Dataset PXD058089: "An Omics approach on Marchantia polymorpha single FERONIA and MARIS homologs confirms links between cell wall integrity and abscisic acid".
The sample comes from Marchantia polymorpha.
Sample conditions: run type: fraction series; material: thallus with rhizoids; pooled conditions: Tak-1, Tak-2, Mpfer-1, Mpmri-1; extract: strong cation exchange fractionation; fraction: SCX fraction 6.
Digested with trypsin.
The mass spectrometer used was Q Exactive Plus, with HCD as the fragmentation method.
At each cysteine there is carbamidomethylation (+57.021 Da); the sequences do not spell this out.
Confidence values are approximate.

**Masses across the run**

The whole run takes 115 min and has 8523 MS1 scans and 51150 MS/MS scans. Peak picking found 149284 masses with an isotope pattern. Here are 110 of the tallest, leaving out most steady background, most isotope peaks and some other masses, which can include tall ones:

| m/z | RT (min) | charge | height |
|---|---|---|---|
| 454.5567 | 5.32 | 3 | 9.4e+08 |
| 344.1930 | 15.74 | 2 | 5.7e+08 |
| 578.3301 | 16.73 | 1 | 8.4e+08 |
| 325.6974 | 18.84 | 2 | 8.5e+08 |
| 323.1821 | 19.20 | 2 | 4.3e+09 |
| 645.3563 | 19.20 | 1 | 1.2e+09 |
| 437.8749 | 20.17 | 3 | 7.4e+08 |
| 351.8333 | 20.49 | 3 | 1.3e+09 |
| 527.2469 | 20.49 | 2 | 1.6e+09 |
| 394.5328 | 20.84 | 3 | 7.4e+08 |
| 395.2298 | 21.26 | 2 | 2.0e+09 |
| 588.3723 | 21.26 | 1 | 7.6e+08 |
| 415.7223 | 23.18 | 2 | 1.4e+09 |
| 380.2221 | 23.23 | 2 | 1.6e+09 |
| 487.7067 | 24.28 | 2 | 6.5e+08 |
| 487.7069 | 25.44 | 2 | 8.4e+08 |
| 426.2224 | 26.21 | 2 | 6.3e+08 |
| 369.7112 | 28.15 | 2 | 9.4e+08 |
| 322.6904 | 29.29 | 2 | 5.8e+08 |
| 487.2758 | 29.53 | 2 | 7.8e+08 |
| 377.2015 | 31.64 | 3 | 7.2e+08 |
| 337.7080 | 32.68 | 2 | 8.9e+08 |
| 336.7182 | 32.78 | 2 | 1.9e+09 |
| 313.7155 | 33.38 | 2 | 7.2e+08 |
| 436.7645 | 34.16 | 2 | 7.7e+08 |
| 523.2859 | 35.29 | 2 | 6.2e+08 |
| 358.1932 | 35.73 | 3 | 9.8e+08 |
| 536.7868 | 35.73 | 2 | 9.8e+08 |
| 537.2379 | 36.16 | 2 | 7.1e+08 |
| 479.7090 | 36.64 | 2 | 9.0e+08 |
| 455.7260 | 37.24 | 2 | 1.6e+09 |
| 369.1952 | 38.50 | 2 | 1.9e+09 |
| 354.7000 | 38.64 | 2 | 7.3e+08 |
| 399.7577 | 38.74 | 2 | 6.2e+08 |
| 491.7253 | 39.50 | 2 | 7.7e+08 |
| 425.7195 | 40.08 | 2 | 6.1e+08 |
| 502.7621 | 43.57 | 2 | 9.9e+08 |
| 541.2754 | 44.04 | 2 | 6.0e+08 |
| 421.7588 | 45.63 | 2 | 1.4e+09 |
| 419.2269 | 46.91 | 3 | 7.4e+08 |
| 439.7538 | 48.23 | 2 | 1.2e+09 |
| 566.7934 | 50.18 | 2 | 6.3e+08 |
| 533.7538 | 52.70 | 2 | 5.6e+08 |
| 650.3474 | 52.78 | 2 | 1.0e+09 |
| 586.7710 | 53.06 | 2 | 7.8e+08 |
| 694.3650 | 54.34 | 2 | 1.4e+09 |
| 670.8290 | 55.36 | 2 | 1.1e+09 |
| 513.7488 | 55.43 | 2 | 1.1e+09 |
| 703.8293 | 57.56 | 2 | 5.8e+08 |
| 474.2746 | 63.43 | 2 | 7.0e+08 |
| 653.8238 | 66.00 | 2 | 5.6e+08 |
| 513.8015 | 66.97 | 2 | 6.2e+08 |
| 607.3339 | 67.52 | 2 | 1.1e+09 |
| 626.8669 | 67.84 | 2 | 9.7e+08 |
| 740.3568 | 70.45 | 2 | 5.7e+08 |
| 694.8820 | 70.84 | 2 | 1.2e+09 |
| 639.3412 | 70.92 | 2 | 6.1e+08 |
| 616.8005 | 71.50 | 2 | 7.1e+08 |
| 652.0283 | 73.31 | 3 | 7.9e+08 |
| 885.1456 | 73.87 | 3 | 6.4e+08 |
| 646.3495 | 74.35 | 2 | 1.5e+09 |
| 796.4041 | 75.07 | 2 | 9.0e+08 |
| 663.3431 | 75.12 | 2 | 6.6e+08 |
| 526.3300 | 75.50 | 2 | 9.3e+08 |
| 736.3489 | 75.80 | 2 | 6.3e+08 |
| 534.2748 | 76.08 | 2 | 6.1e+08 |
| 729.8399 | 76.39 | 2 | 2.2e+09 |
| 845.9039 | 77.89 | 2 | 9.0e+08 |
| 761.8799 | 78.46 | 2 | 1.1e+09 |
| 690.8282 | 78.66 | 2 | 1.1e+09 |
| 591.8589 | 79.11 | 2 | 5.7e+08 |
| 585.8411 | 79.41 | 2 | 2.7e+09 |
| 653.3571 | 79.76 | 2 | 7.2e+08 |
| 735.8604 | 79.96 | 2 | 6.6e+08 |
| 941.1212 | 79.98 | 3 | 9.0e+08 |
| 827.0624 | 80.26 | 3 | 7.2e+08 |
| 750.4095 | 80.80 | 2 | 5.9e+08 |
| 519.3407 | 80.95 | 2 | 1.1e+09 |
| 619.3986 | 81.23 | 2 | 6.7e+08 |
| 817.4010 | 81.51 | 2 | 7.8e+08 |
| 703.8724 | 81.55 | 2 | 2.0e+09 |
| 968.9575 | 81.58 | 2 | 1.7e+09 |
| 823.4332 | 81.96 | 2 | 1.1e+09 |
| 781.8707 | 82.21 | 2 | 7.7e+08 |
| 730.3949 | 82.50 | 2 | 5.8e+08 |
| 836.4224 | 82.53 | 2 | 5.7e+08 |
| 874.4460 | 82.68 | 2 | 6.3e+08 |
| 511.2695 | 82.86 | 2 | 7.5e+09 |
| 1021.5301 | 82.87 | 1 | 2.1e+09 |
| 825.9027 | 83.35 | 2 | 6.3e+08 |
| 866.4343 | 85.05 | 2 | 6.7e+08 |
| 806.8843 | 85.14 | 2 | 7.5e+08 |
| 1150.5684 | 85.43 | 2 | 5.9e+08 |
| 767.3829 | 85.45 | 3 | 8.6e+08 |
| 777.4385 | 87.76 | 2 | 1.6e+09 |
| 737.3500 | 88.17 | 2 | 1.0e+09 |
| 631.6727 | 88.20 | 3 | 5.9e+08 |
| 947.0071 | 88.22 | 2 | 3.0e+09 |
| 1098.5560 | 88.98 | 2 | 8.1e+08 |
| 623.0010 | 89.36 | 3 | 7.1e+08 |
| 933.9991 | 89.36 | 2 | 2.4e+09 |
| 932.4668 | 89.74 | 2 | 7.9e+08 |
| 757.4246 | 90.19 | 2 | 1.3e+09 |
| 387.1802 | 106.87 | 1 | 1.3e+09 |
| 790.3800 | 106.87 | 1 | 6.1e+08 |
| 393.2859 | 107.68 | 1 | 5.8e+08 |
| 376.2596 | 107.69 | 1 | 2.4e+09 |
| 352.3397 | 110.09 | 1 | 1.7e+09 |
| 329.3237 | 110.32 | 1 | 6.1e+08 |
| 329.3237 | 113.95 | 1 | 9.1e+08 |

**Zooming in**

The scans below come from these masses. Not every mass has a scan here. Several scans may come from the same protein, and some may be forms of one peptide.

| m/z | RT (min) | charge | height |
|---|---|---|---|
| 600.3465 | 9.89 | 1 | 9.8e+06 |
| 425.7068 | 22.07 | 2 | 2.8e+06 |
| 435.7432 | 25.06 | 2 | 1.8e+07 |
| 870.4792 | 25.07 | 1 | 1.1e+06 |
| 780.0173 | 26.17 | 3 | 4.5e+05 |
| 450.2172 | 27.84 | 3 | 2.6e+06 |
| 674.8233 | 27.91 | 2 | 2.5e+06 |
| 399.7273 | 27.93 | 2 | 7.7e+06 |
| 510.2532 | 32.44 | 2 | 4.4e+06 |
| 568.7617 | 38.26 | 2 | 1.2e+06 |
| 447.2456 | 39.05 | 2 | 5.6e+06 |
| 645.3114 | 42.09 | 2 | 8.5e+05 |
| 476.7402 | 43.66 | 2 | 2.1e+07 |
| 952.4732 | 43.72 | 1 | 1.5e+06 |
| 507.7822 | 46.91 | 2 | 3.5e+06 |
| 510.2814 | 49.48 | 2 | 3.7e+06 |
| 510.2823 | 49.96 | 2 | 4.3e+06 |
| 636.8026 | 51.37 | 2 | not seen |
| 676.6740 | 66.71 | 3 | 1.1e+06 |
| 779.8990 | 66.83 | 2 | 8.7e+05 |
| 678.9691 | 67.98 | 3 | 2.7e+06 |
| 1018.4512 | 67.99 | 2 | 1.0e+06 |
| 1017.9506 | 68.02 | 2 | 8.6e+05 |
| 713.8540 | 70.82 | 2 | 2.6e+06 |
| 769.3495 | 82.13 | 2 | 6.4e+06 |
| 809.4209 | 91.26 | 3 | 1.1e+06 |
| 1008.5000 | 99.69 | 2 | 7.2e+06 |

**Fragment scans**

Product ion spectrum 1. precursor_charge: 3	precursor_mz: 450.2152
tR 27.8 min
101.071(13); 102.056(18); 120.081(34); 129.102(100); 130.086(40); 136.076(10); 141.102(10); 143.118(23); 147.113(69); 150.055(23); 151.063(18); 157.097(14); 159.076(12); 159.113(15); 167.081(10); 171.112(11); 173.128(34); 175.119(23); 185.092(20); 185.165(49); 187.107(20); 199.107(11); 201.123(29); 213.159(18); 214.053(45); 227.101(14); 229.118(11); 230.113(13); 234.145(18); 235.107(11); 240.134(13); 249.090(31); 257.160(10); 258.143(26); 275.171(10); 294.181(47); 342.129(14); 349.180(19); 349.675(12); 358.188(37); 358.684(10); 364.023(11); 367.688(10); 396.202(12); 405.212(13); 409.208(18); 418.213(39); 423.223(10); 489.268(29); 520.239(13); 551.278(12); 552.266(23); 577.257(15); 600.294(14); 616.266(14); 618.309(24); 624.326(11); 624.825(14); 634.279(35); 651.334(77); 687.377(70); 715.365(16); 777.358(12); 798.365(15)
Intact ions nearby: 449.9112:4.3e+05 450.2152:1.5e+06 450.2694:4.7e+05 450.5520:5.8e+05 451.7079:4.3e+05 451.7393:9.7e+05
Leading candidate: KFDEGGPEDVQK - probable
From: C3H1-type domain-containing protein (Mp_1g09040, A0AAF6AN51)
Interpreted peaks: y1 +K 147.113; y2 +Q 275.171; y4 +DV 489.268; y5 +E 618.309; y6 +P 715.365; y6²⁺ 358.188; b4 520.239; b5 +G 577.257; b6 +G 634.279; y1-H2O 129.102; y1-NH3 130.086; y2-H2O 257.160; y2-NH3 258.143; y5-H2O 600.294; y6-H2O²⁺ 349.180; y6-NH3²⁺ 349.675; b6-H2O 616.266; PED internal 342.129; imm Q 101.071; imm E 102.056; imm F 120.081

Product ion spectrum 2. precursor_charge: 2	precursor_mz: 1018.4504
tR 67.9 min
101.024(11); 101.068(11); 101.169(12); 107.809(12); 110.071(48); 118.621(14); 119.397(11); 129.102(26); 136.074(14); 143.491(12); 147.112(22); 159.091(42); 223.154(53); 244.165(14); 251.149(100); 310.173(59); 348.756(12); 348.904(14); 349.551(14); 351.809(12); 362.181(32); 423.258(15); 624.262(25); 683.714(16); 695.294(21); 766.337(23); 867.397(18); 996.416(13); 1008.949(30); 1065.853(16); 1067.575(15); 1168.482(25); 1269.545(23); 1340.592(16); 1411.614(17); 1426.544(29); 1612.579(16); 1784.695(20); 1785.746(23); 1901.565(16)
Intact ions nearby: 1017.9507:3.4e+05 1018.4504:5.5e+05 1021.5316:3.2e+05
Leading candidate: HLEEDAATEGDEEWIYK via the M+1 peak - secure
From: phenylalanine--tRNA ligase (AXG93_3340s1210, A0A176VSH9)
Interpreted peaks: y1 +K 147.112; y2 +Y 310.173; y3 +I 423.258; y10 1269.545; y11 +A 1340.592; y12 +A 1411.614; b2 +HL 251.149; b5 +EED 624.262; b6 +A 695.294; b7 +A 766.337; b8 +T 867.397; b9 +E 996.416; b11 +GD 1168.482; b13 +EE 1426.544; y1-H2O 129.102; b3-H2O 362.181; a2 223.154; parent-H2O²⁺ 1008.949; imm H 110.071; imm Y 136.074; imm W 159.091

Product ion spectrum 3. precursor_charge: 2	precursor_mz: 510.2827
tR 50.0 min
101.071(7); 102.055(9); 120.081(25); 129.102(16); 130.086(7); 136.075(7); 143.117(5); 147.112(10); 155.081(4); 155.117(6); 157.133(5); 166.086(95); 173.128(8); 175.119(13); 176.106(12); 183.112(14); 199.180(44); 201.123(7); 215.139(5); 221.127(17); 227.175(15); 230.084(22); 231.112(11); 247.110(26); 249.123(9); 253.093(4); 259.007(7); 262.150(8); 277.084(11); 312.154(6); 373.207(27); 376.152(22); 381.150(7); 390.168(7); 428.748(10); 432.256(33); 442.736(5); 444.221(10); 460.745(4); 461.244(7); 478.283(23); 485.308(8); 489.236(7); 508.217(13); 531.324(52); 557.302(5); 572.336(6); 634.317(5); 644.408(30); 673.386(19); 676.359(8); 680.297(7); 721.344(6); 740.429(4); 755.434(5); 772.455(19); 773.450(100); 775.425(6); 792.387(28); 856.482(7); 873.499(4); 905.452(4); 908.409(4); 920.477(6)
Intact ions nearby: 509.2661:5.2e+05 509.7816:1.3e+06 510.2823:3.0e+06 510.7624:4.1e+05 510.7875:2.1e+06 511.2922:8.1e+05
Leading candidate: VM[+15.9949]EIVGISR - secure
From: phenylalanine--tRNA ligase (AXG93_3340s1210, A0A176VSH9)
Interpreted peaks: y1 +R 175.119; y2 +S 262.150; y4 +GI 432.256; y5 +V 531.324; y6 +I 644.408; y7 +E 773.450; y8 +M[+15.9949] 920.477; y8²⁺ 460.745; b2 +VM[+15.9949] 247.110; b3 +E 376.152; b4 +I 489.236; y7-H2O 755.434; y8-CH4SO 856.482; y8-CH4SO²⁺ 428.748; b2-CH4SO 183.112; b3-CH4SO 312.154; a4 461.244; parent-CH4SO²⁺ 478.283; M[+15.9949]EI internal 390.168; imm E 102.055

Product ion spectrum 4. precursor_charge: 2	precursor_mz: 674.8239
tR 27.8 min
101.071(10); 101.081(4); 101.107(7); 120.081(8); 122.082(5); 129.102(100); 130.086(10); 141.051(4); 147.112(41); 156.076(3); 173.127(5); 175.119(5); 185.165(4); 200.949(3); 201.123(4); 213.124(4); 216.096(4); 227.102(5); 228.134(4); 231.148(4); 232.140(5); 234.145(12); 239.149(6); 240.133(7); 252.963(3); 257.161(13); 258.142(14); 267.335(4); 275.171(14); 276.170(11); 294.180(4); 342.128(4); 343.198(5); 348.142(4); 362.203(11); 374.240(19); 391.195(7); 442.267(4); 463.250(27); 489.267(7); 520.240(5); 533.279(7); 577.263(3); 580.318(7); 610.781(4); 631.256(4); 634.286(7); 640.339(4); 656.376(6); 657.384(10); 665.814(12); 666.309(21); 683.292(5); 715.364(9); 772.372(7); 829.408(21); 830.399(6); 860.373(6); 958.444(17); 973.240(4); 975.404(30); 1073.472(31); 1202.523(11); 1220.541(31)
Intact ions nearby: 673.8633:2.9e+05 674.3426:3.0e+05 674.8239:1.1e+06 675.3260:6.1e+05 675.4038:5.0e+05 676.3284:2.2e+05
The same neutral mass as scan 1, in a different charge state and at about the same time. Recurring here: scan 1's b4, b5, b6, y1, y2, y4 and y6.
Leading candidate: KFDEGGPEDVQK - secure
From: C3H1-type domain-containing protein (Mp_1g09040, A0AAF6AN51)
Interpreted peaks: y1 +K 147.112; y2 +Q 275.171; y3 +V 374.240; y4 +D 489.267; y6 +PE 715.364; y7 +G 772.372; y8 +G 829.408; y9 +E 958.444; y10 +D 1073.472; y11 +F 1220.541; y11²⁺ 610.781; b2 +KF 276.170; b3 +D 391.195; b4 +E 520.240; b5 +G 577.263; b6 +G 634.286; b8 +PE 860.373; b9 +D 975.404; b11 +VQ 1202.523; y1-H2O 129.102; y1-NH3 130.086; y2-H2O 257.161; y2-NH3 258.142; a1 101.107; parent-H2O²⁺ 665.814; parent-NH3²⁺ 666.309; PE internal 227.102; VQ internal 228.134; PED internal 342.128; imm Q 101.071; imm F 120.081

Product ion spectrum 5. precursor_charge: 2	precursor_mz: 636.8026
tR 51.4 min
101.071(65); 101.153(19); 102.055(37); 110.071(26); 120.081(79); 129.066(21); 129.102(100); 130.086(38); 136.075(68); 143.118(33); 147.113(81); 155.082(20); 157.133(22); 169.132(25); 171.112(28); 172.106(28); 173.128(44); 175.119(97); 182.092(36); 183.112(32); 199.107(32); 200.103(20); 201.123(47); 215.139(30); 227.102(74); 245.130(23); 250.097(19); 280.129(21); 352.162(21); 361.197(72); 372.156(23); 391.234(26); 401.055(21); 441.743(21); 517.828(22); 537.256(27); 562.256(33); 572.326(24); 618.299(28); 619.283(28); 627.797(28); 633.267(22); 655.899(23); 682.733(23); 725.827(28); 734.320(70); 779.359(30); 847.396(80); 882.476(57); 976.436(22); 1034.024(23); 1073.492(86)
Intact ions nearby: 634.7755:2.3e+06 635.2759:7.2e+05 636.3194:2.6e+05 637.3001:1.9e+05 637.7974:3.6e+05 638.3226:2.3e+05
Leading candidate: QAPEIGSGGDWR - probable
From: Pentacotripeptide-repeat region of PRORP domain-containing protein (AXG93_4685s1040, A0A176WLW2)
Interpreted peaks: y1 +R 175.119; y2 +W 361.197; y7 734.320; y8 +I 847.396; y9 +E 976.436; y10 +P 1073.492; y10²⁺ 537.256; b2 +QA 200.103; b2-H2O 182.092; b3-NH3 280.129; b9-H2O 779.359; a1 101.071; a2 172.106; parent-H2O²⁺ 627.797; imm E 102.055

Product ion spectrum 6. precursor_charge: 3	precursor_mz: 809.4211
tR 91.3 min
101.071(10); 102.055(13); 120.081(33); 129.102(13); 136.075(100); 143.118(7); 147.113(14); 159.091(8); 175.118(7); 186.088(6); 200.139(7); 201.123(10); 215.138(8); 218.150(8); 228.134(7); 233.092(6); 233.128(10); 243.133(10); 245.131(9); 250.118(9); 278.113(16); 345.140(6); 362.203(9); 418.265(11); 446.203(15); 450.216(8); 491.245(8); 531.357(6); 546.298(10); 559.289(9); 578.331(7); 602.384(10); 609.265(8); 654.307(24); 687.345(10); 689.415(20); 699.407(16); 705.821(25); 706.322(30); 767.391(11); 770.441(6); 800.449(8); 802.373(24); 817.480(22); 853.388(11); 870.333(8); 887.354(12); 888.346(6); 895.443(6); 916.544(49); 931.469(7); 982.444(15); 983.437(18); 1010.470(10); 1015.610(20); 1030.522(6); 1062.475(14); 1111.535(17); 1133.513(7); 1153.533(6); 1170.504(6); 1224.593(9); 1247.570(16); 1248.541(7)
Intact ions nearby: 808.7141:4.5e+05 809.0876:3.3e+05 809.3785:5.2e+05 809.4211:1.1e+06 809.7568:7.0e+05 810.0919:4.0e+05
Leading candidate: LGQM[+15.9949]LQDPYANYVVQSALTVAK via the M+1 peak - secure
From: C3H1-type domain-containing protein (Mp_1g09040, A0AAF6AN51)
Interpreted peaks: y1 +K 147.113; y2 +A 218.150; y4 +TV 418.265; y5 +L 531.357; y6 +A 602.384; y7 +S 689.415; y8 +Q 817.480; y9 +V 916.544; y10 +V 1015.610; b4 446.203; b5 +L 559.289; b6 +Q 687.345; b7 +D 802.373; b9 +PY 1062.475; b10 +A 1133.513; b11 +N 1247.570; y1-H2O 129.102; y2-H2O 200.139; y2-NH3 201.123; y8-NH3 800.449; a2 143.118; GQ internal 186.088; LT internal 215.138; VQ internal 228.134; NY-CO internal 250.118; NY internal 278.113; YVV internal 362.203; PYANY internal 609.265; imm Q 101.071; imm Y 136.075

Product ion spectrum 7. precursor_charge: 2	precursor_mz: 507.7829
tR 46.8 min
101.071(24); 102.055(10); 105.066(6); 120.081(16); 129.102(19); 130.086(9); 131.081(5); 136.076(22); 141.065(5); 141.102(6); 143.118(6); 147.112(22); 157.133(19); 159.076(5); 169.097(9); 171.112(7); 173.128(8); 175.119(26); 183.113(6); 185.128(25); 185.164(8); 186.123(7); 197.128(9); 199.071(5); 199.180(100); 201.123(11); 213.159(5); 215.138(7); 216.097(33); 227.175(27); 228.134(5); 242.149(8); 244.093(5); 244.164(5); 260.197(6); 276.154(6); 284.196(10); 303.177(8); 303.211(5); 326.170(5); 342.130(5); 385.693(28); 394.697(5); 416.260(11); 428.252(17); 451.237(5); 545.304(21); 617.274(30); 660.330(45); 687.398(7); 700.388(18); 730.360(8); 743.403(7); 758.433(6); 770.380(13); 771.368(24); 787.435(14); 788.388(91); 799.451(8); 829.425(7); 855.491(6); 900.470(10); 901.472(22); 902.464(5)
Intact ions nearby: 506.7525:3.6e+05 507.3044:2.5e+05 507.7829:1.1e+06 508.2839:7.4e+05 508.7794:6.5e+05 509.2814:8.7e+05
Leading candidate: LLQDELQR - uncertain; alternatively LLQDEIQR - uncertain
The sequence fits with Ile and with Leu.
From: G protein gamma domain-containing protein (Mp_5g18770, A0AAF6BJV1)
Interpreted peaks, taking the likeliest candidate: y1 +R 175.119; y2 +Q 303.177; y3 +L 416.260; y4 +E 545.304; y5 +D 660.330; y6 +Q 788.388; y6²⁺ 394.697; y7 +L 901.472; y7²⁺ 451.237; b2 +LL 227.175; y6-H2O 770.380; y6-NH3 771.368; y6-H2O²⁺ 385.693; a2 199.180; QD-CO internal 216.097; LQ internal 242.149; QD internal 244.093; imm Q 101.071; imm E 102.055

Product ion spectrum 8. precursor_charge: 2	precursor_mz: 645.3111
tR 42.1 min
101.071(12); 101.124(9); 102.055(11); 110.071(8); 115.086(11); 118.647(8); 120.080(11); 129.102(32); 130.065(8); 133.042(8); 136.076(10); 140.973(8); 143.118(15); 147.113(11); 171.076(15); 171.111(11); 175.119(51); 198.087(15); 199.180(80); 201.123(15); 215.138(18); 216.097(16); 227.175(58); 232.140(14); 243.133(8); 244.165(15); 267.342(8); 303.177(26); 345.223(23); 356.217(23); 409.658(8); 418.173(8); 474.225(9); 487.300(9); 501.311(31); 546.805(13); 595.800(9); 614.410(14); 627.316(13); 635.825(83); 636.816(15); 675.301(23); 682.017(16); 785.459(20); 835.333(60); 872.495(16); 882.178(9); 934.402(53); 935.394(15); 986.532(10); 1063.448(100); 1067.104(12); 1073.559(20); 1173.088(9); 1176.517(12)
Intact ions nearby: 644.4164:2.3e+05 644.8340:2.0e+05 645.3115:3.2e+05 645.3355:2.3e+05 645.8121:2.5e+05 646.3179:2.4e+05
Leading candidate: LLEVCNEEQR - secure
From: C3H1-type domain-containing protein (Mp_1g09040, A0AAF6AN51)
Interpreted peaks: y1 +R 175.119; y2 +Q 303.177; y5 +NEE 675.301; y6 +C 835.333; y6²⁺ 418.173; y7 +V 934.402; y8 +E 1063.448; y9 +L 1176.517; b2 +LL 227.175; b3 +E 356.217; y6-NH3²⁺ 409.658; a2 199.180; LE-CO internal 215.138; LE internal 243.133; imm Q 101.071; imm E 102.055; imm C(cam) 133.042

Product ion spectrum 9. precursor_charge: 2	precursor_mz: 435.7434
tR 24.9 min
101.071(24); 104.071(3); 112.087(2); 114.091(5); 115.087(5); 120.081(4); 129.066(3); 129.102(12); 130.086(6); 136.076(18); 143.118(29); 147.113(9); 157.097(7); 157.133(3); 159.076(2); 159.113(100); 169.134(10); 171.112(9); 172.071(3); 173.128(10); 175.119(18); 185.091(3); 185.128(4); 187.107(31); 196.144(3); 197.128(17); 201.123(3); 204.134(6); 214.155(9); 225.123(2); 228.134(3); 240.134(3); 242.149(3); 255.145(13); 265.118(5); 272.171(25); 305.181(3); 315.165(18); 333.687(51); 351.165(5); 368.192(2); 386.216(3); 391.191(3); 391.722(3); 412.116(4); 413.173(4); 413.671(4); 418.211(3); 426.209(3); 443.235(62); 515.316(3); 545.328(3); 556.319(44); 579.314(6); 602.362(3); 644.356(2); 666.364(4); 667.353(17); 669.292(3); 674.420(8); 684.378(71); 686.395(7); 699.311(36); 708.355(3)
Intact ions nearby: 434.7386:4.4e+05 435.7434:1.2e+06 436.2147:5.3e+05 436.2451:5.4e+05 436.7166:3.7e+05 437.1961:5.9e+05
Leading candidate: SVQIGNPR - secure
From: phenylalanine--tRNA ligase (AXG93_3340s1210, A0A176VSH9)
Interpreted peaks: y1 +R 175.119; y2 +P 272.171; y3 +N 386.216; y4 +G 443.235; y5 +I 556.319; y6 +Q 684.378; b2 +SV 187.107; b3 +Q 315.165; y2-NH3 255.145; y4-NH3 426.209; y6-NH3 667.353; a2 159.113; IG-CO internal 143.118; IG internal 171.112; GN internal 172.071; QI-CO internal 214.155; VQ internal 228.134; QI internal 242.149; imm Q 101.071; imm R-NH3 112.087

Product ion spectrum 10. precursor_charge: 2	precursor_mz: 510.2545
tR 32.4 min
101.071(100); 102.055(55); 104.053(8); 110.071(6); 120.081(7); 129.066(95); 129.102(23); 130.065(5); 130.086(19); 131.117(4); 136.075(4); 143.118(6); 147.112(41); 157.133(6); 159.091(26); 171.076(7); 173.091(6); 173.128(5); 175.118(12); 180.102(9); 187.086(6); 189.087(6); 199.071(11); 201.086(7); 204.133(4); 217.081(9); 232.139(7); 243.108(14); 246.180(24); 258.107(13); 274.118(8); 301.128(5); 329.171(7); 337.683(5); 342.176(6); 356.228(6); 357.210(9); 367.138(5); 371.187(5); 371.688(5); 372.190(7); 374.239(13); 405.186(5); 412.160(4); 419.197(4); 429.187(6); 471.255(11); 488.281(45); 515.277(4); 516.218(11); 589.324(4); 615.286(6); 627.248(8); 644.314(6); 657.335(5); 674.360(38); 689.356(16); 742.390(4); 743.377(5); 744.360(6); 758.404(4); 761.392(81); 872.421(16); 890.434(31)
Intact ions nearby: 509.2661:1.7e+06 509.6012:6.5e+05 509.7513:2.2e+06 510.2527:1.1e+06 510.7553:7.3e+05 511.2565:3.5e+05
Leading candidate: GAESWNQVK via the M+1 peak - secure
From: MHD domain-containing protein (Mp_7g15640, A0AAF6C016)
Interpreted peaks: y1 +K 147.112; y2 +V 246.180; y3 +Q 374.239; y4 +N 488.281; y5 +W 674.360; y5²⁺ 337.683; y6 +S 761.392; y7 +E 890.434; b2 +GA 129.066; b3 +E 258.107; y1-H2O 129.102; y1-NH3 130.086; y3-H2O 356.228; y3-NH3 357.210; y4-NH3 471.255; y5-NH3 657.335; y5-NH3²⁺ 329.171; y6-H2O 743.377; y6-NH3 744.360; y6-H2O²⁺ 372.190; y7-H2O 872.421; b6-H2O 627.248; a2 101.071; AE-CO internal 173.091; ES-CO internal 189.087; ES-H2O internal 199.071; AE internal 201.086; ES internal 217.081; NQ internal 243.108; SW internal 274.118; WN internal 301.128; NQV internal 342.176; WNQ internal 429.187; SWNQ internal 516.218; imm E 102.055; imm W 159.091

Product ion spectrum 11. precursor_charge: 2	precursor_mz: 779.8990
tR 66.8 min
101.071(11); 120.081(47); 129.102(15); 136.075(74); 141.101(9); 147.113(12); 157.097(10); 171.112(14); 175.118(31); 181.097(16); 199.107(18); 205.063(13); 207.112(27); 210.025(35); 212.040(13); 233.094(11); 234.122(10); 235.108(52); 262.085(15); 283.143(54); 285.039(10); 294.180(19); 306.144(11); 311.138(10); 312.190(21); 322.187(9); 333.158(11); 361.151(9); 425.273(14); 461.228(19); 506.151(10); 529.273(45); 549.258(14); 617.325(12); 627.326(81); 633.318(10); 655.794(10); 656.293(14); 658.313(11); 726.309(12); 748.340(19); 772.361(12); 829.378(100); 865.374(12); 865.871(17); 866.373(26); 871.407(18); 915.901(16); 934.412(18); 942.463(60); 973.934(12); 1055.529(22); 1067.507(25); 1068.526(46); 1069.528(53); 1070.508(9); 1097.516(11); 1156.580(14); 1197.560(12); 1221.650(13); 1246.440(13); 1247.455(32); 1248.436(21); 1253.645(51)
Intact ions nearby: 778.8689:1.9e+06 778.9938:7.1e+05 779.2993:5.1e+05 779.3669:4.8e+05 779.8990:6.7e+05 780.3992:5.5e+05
Leading candidate: AYAPTLLGNEPGAER - secure
From: AB hydrolase-1 domain-containing protein (Mp_7g09830, A0AAF6BXW8)
Interpreted peaks: y1 +R 175.118; y5 529.273; y6 +E 658.313; y7 +N 772.361; y8 +G 829.378; y9 +L 942.463; y11 +TL 1156.580; y12 +P 1253.645; y12²⁺ 627.326; b2 +AY 235.108; b3 +A 306.144; b6 +PTL 617.325; a2 207.112; LG internal 171.112; PT-H2O internal 181.097; PT internal 199.107; PTL-H2O internal 294.180; PTL internal 312.190; PTLL internal 425.273; imm Y 136.075

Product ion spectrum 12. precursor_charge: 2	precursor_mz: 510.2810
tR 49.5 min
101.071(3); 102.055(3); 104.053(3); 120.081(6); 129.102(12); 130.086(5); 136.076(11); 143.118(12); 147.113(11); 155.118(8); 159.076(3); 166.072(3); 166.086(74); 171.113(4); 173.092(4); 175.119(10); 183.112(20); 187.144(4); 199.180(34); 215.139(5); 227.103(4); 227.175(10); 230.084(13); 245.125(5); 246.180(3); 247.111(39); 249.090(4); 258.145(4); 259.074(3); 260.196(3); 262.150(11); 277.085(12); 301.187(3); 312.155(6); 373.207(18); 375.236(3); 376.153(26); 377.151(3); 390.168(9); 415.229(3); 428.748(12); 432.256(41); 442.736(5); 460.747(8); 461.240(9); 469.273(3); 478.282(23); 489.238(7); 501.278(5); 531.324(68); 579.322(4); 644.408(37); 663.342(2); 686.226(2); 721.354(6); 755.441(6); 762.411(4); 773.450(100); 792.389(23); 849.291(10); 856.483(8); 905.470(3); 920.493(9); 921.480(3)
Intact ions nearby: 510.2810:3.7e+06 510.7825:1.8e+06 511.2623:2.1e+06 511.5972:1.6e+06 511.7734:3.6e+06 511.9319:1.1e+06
The same precursor as scan 3. Shared peaks include that scan's y1, y2, y4, y5, y6, y7, y8 and y8²⁺.
Leading candidate: VM[+15.9949]EIVGISR - secure
From: phenylalanine--tRNA ligase (AXG93_3340s1210, A0A176VSH9)
Interpreted peaks: y1 +R 175.119; y2 +S 262.150; y3 +I 375.236; y4 +G 432.256; y5 +V 531.324; y6 +I 644.408; y7 +E 773.450; y8 +M[+15.9949] 920.493; y8²⁺ 460.747; b2 +VM[+15.9949] 247.111; b3 +E 376.153; b4 +I 489.238; y2-NH3 245.125; y4-NH3 415.229; y7-H2O 755.441; y8-CH4SO 856.483; y8-CH4SO²⁺ 428.748; b2-CH4SO 183.112; b3-CH4SO 312.155; a4 461.240; parent-CH4SO²⁺ 478.282; parent-H2O²⁺ 501.278; GI-CO internal 143.118; GI internal 171.113; M[+15.9949]E-CO internal 249.090; GIS internal 258.145; M[+15.9949]E-H2O internal 259.074; M[+15.9949]E internal 277.085; M[+15.9949]EI internal 390.168; imm E 102.055; imm M 104.053

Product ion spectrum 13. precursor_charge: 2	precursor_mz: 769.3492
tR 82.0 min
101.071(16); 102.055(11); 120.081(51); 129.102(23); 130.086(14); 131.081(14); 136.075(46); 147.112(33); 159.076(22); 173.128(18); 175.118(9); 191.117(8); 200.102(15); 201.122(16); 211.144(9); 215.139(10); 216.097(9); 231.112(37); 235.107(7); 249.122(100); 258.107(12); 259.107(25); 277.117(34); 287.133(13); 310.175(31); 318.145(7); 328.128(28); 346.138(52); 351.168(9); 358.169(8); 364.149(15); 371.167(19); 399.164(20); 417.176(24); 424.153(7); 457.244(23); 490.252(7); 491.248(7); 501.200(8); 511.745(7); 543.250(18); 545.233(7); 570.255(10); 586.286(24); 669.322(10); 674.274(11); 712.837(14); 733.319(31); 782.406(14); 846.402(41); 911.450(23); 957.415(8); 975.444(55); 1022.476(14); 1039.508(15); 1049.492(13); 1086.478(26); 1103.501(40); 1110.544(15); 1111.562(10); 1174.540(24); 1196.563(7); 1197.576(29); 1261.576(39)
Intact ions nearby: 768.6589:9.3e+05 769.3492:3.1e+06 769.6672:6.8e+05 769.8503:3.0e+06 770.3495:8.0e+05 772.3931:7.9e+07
Leading candidate: EFSAQELM[+15.9949]EFYK - secure
From: phenylalanine--tRNA ligase (AXG93_3340s1210, A0A176VSH9)
Interpreted peaks: y1 +K 147.112; y2 +Y 310.175; y3 +F 457.244; y4 +E 586.286; y5 +M[+15.9949] 733.319; y6 +L 846.402; y7 +E 975.444; y8 +Q 1103.501; y9 +A 1174.540; y10 +S 1261.576; b2 +EF 277.117; b3 +S 364.149; y1-H2O 129.102; y1-NH3 130.086; y5-CH4SO 669.322; y6-CH4SO 782.406; y7-CH4SO 911.450; y8-CH4SO 1039.508; y8-NH3 1086.478; y8-H2O²⁺ 543.250; y9-CH4SO 1110.544; y10-CH4SO 1197.576; b2-H2O 259.107; b3-H2O 346.138; b4-H2O 417.176; b5-H2O 545.233; b6-H2O 674.274; a1 102.055; a2 249.122; SA-CO internal 131.081; SA internal 159.076; AQ internal 200.102; FS internal 235.107; QE internal 258.107; SAQ internal 287.133; M[+15.9949]EF internal 424.153; imm Q 101.071; imm F 120.081; imm Y 136.075

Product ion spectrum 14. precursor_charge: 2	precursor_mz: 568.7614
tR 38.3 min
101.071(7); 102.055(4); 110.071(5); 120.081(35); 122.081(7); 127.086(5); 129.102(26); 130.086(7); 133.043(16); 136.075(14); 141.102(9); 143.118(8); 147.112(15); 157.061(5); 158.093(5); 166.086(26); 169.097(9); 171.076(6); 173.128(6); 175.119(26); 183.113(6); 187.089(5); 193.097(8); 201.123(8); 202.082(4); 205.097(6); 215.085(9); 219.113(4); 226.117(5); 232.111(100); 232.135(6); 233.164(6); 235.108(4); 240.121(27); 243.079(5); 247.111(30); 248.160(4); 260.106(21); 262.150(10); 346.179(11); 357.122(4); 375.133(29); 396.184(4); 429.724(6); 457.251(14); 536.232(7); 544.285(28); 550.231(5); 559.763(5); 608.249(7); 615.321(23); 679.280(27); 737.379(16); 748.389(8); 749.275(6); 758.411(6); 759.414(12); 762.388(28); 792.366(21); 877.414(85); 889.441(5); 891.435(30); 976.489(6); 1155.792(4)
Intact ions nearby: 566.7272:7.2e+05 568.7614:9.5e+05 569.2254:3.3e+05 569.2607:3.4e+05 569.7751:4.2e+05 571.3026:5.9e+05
Leading candidate: CVDFASGPQR - secure
From: C3H1-type domain-containing protein (Mp_1g09040, A0AAF6AN51)
Interpreted peaks: y1 +R 175.119; y4 +GPQ 457.251; y5 +S 544.285; y6 +A 615.321; y7 +F 762.388; y8 +D 877.414; y9 +V 976.489; b2 +CV 260.106; b3 +D 375.133; y1-NH3 158.093; b3-H2O 357.122; a1 133.043; a2 232.111; FA internal 219.113; PQ internal 226.117; imm Q 101.071; imm F 120.081

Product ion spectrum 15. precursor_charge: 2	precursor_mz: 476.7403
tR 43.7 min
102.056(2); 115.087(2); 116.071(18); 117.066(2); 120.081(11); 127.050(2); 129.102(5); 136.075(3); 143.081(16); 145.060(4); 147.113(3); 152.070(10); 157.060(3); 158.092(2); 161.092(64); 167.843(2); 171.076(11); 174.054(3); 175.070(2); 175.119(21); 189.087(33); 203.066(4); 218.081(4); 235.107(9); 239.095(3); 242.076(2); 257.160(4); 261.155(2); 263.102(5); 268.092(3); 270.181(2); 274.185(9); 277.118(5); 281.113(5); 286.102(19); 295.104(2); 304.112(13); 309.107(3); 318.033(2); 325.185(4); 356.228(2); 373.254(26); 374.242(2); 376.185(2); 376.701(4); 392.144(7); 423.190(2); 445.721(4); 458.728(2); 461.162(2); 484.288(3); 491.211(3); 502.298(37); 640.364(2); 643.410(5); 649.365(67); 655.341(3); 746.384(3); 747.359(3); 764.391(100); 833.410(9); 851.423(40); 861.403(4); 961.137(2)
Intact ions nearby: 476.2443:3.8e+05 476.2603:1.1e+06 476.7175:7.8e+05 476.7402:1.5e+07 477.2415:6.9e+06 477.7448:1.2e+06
Leading candidate: TSDFEVVR - secure
From: phenylalanine--tRNA ligase (AXG93_3340s1210, A0A176VSH9)
Interpreted peaks: y1 +R 175.119; y2 +V 274.185; y3 +V 373.254; y4 +E 502.298; y5 +F 649.365; y5²⁺ 325.185; y6 +D 764.391; y7 +S 851.423; b2 +TS 189.087; b3 +D 304.112; y1-NH3 158.092; y2-NH3 257.160; y3-NH3 356.228; y4-H2O 484.288; y6-H2O 746.384; y6-NH3 747.359; y7-H2O 833.410; b2-H2O 171.076; b3-H2O 286.102; a2 161.092; SD-CO internal 175.070; SD internal 203.066; DF-CO internal 235.107; DF internal 263.102; FE internal 277.118; FEV internal 376.185; DFE internal 392.144; DFEV internal 491.211; imm E 102.056; imm F 120.081

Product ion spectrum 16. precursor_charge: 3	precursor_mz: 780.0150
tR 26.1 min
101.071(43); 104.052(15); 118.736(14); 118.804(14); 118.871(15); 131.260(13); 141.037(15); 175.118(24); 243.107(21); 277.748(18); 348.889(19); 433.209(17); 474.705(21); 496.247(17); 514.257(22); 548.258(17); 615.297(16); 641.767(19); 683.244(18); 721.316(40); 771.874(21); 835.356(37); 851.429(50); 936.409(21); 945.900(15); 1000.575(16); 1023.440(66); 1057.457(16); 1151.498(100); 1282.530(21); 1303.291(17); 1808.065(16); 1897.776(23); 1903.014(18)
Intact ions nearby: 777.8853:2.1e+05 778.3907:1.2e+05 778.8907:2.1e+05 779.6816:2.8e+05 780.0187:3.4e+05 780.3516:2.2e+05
Leading candidate: QKQEPMANQMGASTNSSNNSGR via the M+1 peak - probable
From: C3H1-type domain-containing protein (Mp_1g09040, A0AAF6AN51)
Interpreted peaks: y1 +R 175.118; y4 +NSG 433.209; y7 +SSN 721.316; y8 +N 835.356; y9 +T 936.409; y10 +S 1023.440; y12 +GA 1151.498; y13 +M 1282.530; y13²⁺ 641.767; b4 514.257; b4-H2O 496.247; a1 101.071; NQ internal 243.107; imm M 104.052

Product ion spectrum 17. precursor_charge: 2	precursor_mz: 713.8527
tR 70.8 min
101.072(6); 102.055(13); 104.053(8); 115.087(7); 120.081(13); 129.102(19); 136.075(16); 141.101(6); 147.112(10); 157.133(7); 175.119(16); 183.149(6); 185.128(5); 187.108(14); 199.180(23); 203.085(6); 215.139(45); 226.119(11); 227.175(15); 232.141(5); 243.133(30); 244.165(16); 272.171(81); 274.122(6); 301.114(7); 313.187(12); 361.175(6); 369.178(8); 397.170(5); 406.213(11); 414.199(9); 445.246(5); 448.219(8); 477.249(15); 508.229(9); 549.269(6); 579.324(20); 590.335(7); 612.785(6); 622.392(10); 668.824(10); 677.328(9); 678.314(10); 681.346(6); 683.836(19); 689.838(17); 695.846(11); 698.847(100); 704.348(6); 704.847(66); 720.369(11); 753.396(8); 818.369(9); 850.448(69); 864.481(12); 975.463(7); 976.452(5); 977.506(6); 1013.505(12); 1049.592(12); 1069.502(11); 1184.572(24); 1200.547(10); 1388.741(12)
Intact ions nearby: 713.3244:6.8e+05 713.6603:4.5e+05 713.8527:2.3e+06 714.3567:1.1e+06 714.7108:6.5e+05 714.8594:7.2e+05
Leading candidate: LEGNYPYLAMQK - secure
From: C3H1-type domain-containing protein (Mp_1g09040, A0AAF6AN51)
Interpreted peaks: y1 +K 147.112; y3 +MQ 406.213; y4 +A 477.249; y5 +L 590.335; y6 +Y 753.396; y7 +P 850.448; y8 +Y 1013.505; y10 +GN 1184.572; b2 +LE 243.133; b4 +GN 414.199; y1-H2O 129.102; b4-NH3 397.170; a2 215.139; parent-H2O²⁺ 704.847; EGN internal 301.114; PYLA internal 445.246; PYLAMQ internal 704.348; imm Q 101.072; imm E 102.055; imm M 104.053; imm Y 136.075

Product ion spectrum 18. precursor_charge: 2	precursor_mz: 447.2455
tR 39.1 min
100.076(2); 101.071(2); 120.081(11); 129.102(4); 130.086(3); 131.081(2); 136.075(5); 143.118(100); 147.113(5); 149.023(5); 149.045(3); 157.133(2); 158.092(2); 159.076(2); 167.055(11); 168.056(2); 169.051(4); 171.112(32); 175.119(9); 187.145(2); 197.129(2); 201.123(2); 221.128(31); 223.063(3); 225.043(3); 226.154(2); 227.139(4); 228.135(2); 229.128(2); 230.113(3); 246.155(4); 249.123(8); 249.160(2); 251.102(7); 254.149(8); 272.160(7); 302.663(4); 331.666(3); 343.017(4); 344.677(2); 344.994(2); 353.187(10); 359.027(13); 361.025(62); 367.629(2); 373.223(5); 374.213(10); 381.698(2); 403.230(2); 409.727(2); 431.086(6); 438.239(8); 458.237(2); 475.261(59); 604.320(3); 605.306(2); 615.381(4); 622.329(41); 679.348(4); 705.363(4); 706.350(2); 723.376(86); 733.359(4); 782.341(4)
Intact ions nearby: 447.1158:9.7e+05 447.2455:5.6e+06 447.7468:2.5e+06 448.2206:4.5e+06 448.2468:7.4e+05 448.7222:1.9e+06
Leading candidate: GITFTQAR - secure
From: phenylalanine--tRNA ligase (AXG93_3340s1210, A0A176VSH9)
Interpreted peaks: y1 +R 175.119; y2 +A 246.155; y3 +Q 374.213; y4 +T 475.261; y5 +F 622.329; y6 +T 723.376; b2 +GI 171.112; b3 +T 272.160; y1-NH3 158.092; y2-NH3 229.128; y4-NH3 458.237; y5-H2O 604.320; y5-NH3 605.306; y5-H2O²⁺ 302.663; y6-H2O 705.363; y6-NH3 706.350; y6-H2O²⁺ 353.187; y7-H2O²⁺ 409.727; b3-H2O 254.149; a2 143.118; parent-H2O²⁺ 438.239; TF-CO internal 221.128; TQ internal 230.113; TF internal 249.123; imm Q 101.071; imm F 120.081

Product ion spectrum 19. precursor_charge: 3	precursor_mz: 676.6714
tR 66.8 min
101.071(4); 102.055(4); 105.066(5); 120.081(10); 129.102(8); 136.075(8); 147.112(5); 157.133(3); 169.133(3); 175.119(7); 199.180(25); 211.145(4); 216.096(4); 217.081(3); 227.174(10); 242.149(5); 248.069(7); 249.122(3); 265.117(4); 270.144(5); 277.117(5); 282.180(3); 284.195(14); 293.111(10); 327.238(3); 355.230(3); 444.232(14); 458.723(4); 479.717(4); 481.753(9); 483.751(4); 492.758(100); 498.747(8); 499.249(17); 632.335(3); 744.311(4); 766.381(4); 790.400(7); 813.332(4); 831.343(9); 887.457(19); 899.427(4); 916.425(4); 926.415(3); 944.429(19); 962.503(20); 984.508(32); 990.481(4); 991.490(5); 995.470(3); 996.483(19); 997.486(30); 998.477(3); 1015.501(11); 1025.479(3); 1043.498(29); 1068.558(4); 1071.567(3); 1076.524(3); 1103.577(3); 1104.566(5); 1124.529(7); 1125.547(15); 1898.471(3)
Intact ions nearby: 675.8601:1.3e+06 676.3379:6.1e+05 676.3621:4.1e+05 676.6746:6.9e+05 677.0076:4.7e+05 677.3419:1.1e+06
Leading candidate: EEDRVDSIVPPSETAGIGR via the M+1 peak - probable
From: UDENN domain-containing protein (Mp_5g20500, A0AAF6BKF1)
Interpreted peaks: y1 +R 175.119; y8 790.400; y9 +P 887.457; y9²⁺ 444.232; y10 +P 984.508; y10²⁺ 492.758; b6 744.311; b7 +S 831.343; b8 +I 944.429; b9 +V 1043.498; y10-H2O²⁺ 483.751; b7-H2O 813.332; b8-H2O 926.415; b9-H2O 1025.479; a1 102.055; a9 1015.501; SE internal 217.081; AGI internal 242.149

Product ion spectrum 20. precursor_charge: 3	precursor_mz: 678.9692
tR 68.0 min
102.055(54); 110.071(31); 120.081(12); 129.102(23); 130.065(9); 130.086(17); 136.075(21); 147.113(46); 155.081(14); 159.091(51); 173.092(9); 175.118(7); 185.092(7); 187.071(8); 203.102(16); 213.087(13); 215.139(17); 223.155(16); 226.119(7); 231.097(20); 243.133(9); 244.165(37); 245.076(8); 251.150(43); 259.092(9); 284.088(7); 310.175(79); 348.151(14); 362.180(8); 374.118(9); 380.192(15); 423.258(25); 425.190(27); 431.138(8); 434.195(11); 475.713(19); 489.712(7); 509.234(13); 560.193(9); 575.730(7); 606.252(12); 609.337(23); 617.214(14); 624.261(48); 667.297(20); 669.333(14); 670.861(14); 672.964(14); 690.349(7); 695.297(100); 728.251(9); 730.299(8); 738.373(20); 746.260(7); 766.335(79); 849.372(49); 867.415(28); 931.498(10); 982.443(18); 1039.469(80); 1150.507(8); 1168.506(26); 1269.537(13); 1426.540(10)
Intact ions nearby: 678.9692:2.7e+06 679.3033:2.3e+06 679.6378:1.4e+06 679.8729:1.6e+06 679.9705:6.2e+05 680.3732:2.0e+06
Leading candidate: HLEEDAATEGDEEWIYK - secure
From: phenylalanine--tRNA ligase (AXG93_3340s1210, A0A176VSH9)
Interpreted peaks: y1 +K 147.113; y2 +Y 310.175; y3 +I 423.258; y4 +W 609.337; y5 +E 738.373; y6 +E 867.415; y7 +D 982.443; y8 +G 1039.469; y9 +E 1168.506; b2 +HL 251.150; b3 +E 380.192; b4 +E 509.234; b5 +D 624.261; b6 +A 695.297; b6²⁺ 348.151; b7 +A 766.335; b8²⁺ +T 434.195; y1-H2O 129.102; y1-NH3 130.086; y9-H2O 1150.507; b3-H2O 362.180; b5-H2O 606.252; b8-H2O 849.372; b8-H2O²⁺ 425.190; b9-H2O²⁺ 489.712; b11-H2O²⁺ 575.730; a2 223.155; a6 667.297; parent-H2O³⁺ 672.964; AT-H2O internal 155.081; AT internal 173.092; DA internal 187.071; TE-CO internal 203.102; TE-H2O internal 213.087; LE-CO internal 215.139; TE internal 231.097; LE internal 243.133; ED internal 245.076; EE internal 259.092; EED internal 374.118; EGDE internal 431.138; DEEW internal 560.193; imm E 102.055; imm H 110.071; imm Y 136.075; imm W 159.091

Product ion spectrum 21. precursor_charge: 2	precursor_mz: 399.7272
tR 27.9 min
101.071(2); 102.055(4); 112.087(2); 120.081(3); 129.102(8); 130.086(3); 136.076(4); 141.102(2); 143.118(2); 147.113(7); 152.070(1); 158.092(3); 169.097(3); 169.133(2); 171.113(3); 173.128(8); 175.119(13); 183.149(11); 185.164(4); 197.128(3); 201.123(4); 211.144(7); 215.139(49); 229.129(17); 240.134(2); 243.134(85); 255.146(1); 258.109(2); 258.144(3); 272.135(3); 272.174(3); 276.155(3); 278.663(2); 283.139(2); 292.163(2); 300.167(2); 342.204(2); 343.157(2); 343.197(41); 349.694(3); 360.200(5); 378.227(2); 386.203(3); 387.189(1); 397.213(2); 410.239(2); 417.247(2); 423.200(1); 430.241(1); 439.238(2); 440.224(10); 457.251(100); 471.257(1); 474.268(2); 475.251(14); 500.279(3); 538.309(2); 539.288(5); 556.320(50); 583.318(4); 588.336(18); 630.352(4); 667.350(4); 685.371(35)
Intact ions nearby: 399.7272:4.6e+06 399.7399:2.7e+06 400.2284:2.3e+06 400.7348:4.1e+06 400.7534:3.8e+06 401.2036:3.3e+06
Leading candidate: IEVPANR - secure
From: phenylalanine--tRNA ligase (AXG93_3340s1210, A0A176VSH9)
Interpreted peaks: y1 +R 175.119; y3 +AN 360.200; y4 +P 457.251; y4²⁺ 229.129; y5 +V 556.320; y5²⁺ 278.663; b2 +IE 243.134; b3 +V 342.204; y1-NH3 158.092; y2-NH3 272.135; y4-H2O 439.238; y4-NH3 440.224; y5-NH3 539.288; y6-H2O 667.350; a2 215.139; PA-CO internal 141.102; PA internal 169.097; VP-CO internal 169.133; VP internal 197.128; PAN internal 283.139; imm E 102.055; imm R-NH3 112.087

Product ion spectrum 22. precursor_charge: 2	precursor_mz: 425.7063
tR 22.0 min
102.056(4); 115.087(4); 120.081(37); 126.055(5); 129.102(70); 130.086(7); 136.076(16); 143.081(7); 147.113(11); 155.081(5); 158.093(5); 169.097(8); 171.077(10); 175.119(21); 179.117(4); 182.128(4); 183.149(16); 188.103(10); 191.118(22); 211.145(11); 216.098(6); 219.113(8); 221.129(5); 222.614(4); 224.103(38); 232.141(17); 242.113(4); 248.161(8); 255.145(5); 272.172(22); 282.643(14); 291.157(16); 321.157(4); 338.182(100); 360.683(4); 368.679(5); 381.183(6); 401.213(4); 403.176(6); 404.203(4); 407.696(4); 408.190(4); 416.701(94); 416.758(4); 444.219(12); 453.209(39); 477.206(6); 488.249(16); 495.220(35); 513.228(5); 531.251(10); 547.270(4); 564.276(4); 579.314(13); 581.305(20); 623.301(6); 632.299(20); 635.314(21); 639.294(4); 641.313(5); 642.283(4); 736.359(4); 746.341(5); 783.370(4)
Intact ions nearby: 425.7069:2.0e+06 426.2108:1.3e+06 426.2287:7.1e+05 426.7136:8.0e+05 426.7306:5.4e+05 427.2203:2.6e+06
Leading candidate: AFTSPDGR - secure
From: DUF7953 domain-containing protein (AXG93_2079s1070, A0A176VS29)
Interpreted peaks: y1 +R 175.119; y2 +G 232.141; y4 +PD 444.219; y4²⁺ 222.614; y5 +S 531.251; y6 +T 632.299; b2 +AF 219.113; y1-NH3 158.093; y7-H2O²⁺ 381.183; a2 191.118; parent-H2O²⁺ 416.701; imm F 120.081

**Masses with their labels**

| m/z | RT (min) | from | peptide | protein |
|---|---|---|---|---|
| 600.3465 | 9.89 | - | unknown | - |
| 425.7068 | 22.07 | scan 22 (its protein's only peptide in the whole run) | AFTSPDGR | DUF7953 domain-containing protein (A0A176VS29) (rests on one peptide) |
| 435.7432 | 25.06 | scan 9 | SVQIGNPR | phenylalanine--tRNA ligase (A0A176VSH9) |
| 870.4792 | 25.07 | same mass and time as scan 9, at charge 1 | SVQIGNPR | phenylalanine--tRNA ligase (A0A176VSH9) |
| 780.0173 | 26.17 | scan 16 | QKQEPMANQMGASTNSSNNSGR via the M+1 peak | C3H1-type domain-containing protein (A0AAF6AN51) |
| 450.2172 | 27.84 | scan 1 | KFDEGGPEDVQK | C3H1-type domain-containing protein (A0AAF6AN51) |
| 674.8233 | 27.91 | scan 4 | KFDEGGPEDVQK | C3H1-type domain-containing protein (A0AAF6AN51) |
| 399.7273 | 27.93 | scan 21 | IEVPANR | phenylalanine--tRNA ligase (A0A176VSH9) |
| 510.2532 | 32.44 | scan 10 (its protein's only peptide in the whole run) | GAESWNQVK via the M+1 peak | MHD domain-containing protein (A0AAF6C016) (rests on one peptide) |
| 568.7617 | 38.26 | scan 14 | CVDFASGPQR | C3H1-type domain-containing protein (A0AAF6AN51) |
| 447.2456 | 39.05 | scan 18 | GITFTQAR | phenylalanine--tRNA ligase (A0A176VSH9) |
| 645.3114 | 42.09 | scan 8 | LLEVCNEEQR | C3H1-type domain-containing protein (A0AAF6AN51) |
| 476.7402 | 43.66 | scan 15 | TSDFEVVR | phenylalanine--tRNA ligase (A0A176VSH9) |
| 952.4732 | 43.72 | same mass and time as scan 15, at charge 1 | TSDFEVVR | phenylalanine--tRNA ligase (A0A176VSH9) |
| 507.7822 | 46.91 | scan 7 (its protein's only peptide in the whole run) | LLQDELQR (I or L uncertain) | G protein gamma domain-containing protein (A0AAF6BJV1) (rests on one peptide) |
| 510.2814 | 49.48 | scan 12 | VM[+15.9949]EIVGISR | phenylalanine--tRNA ligase (A0A176VSH9) |
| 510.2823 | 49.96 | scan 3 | VM[+15.9949]EIVGISR | phenylalanine--tRNA ligase (A0A176VSH9) |
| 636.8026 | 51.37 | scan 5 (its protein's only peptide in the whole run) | QAPEIGSGGDWR | Pentacotripeptide-repeat region of PRORP domain-containing protein (A0A176WLW2) (rests on one peptide) |
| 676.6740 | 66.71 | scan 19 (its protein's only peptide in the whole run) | EEDRVDSIVPPSETAGIGR via the M+1 peak | UDENN domain-containing protein (A0AAF6BKF1) (rests on one peptide) |
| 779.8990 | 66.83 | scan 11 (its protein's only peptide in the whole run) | AYAPTLLGNEPGAER | AB hydrolase-1 domain-containing protein (A0AAF6BXW8) (rests on one peptide) |
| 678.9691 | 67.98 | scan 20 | HLEEDAATEGDEEWIYK | phenylalanine--tRNA ligase (A0A176VSH9) |
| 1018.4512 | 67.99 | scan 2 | HLEEDAATEGDEEWIYK via the M+1 peak | phenylalanine--tRNA ligase (A0A176VSH9) |
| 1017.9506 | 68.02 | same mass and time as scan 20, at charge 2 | HLEEDAATEGDEEWIYK | phenylalanine--tRNA ligase (A0A176VSH9) |
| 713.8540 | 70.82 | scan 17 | LEGNYPYLAMQK | C3H1-type domain-containing protein (A0AAF6AN51) |
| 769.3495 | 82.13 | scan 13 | EFSAQELM[+15.9949]EFYK | phenylalanine--tRNA ligase (A0A176VSH9) |
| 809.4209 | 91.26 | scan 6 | LGQM[+15.9949]LQDPYANYVVQSALTVAK via the M+1 peak | C3H1-type domain-containing protein (A0AAF6AN51) |
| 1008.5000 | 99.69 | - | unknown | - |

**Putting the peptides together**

- Scans 1, 4, 6, 8, 14, 16 and 17: 6 peptides of C3H1-type domain-containing protein (Mp_1g09040, A0AAF6AN51). These scans cover residues 127-148, 678-689, 714-723, 825-834, 877-888 and 919-940 of its 975 residues.
- Scans 2, 3, 9, 12, 13, 15, 18, 20 and 21: 7 peptides of phenylalanine--tRNA ligase (AXG93_3340s1210, A0A176VSH9). These scans cover residues 97-120, 178-185, 241-252, 497-512 and 579-587 of its 652 residues.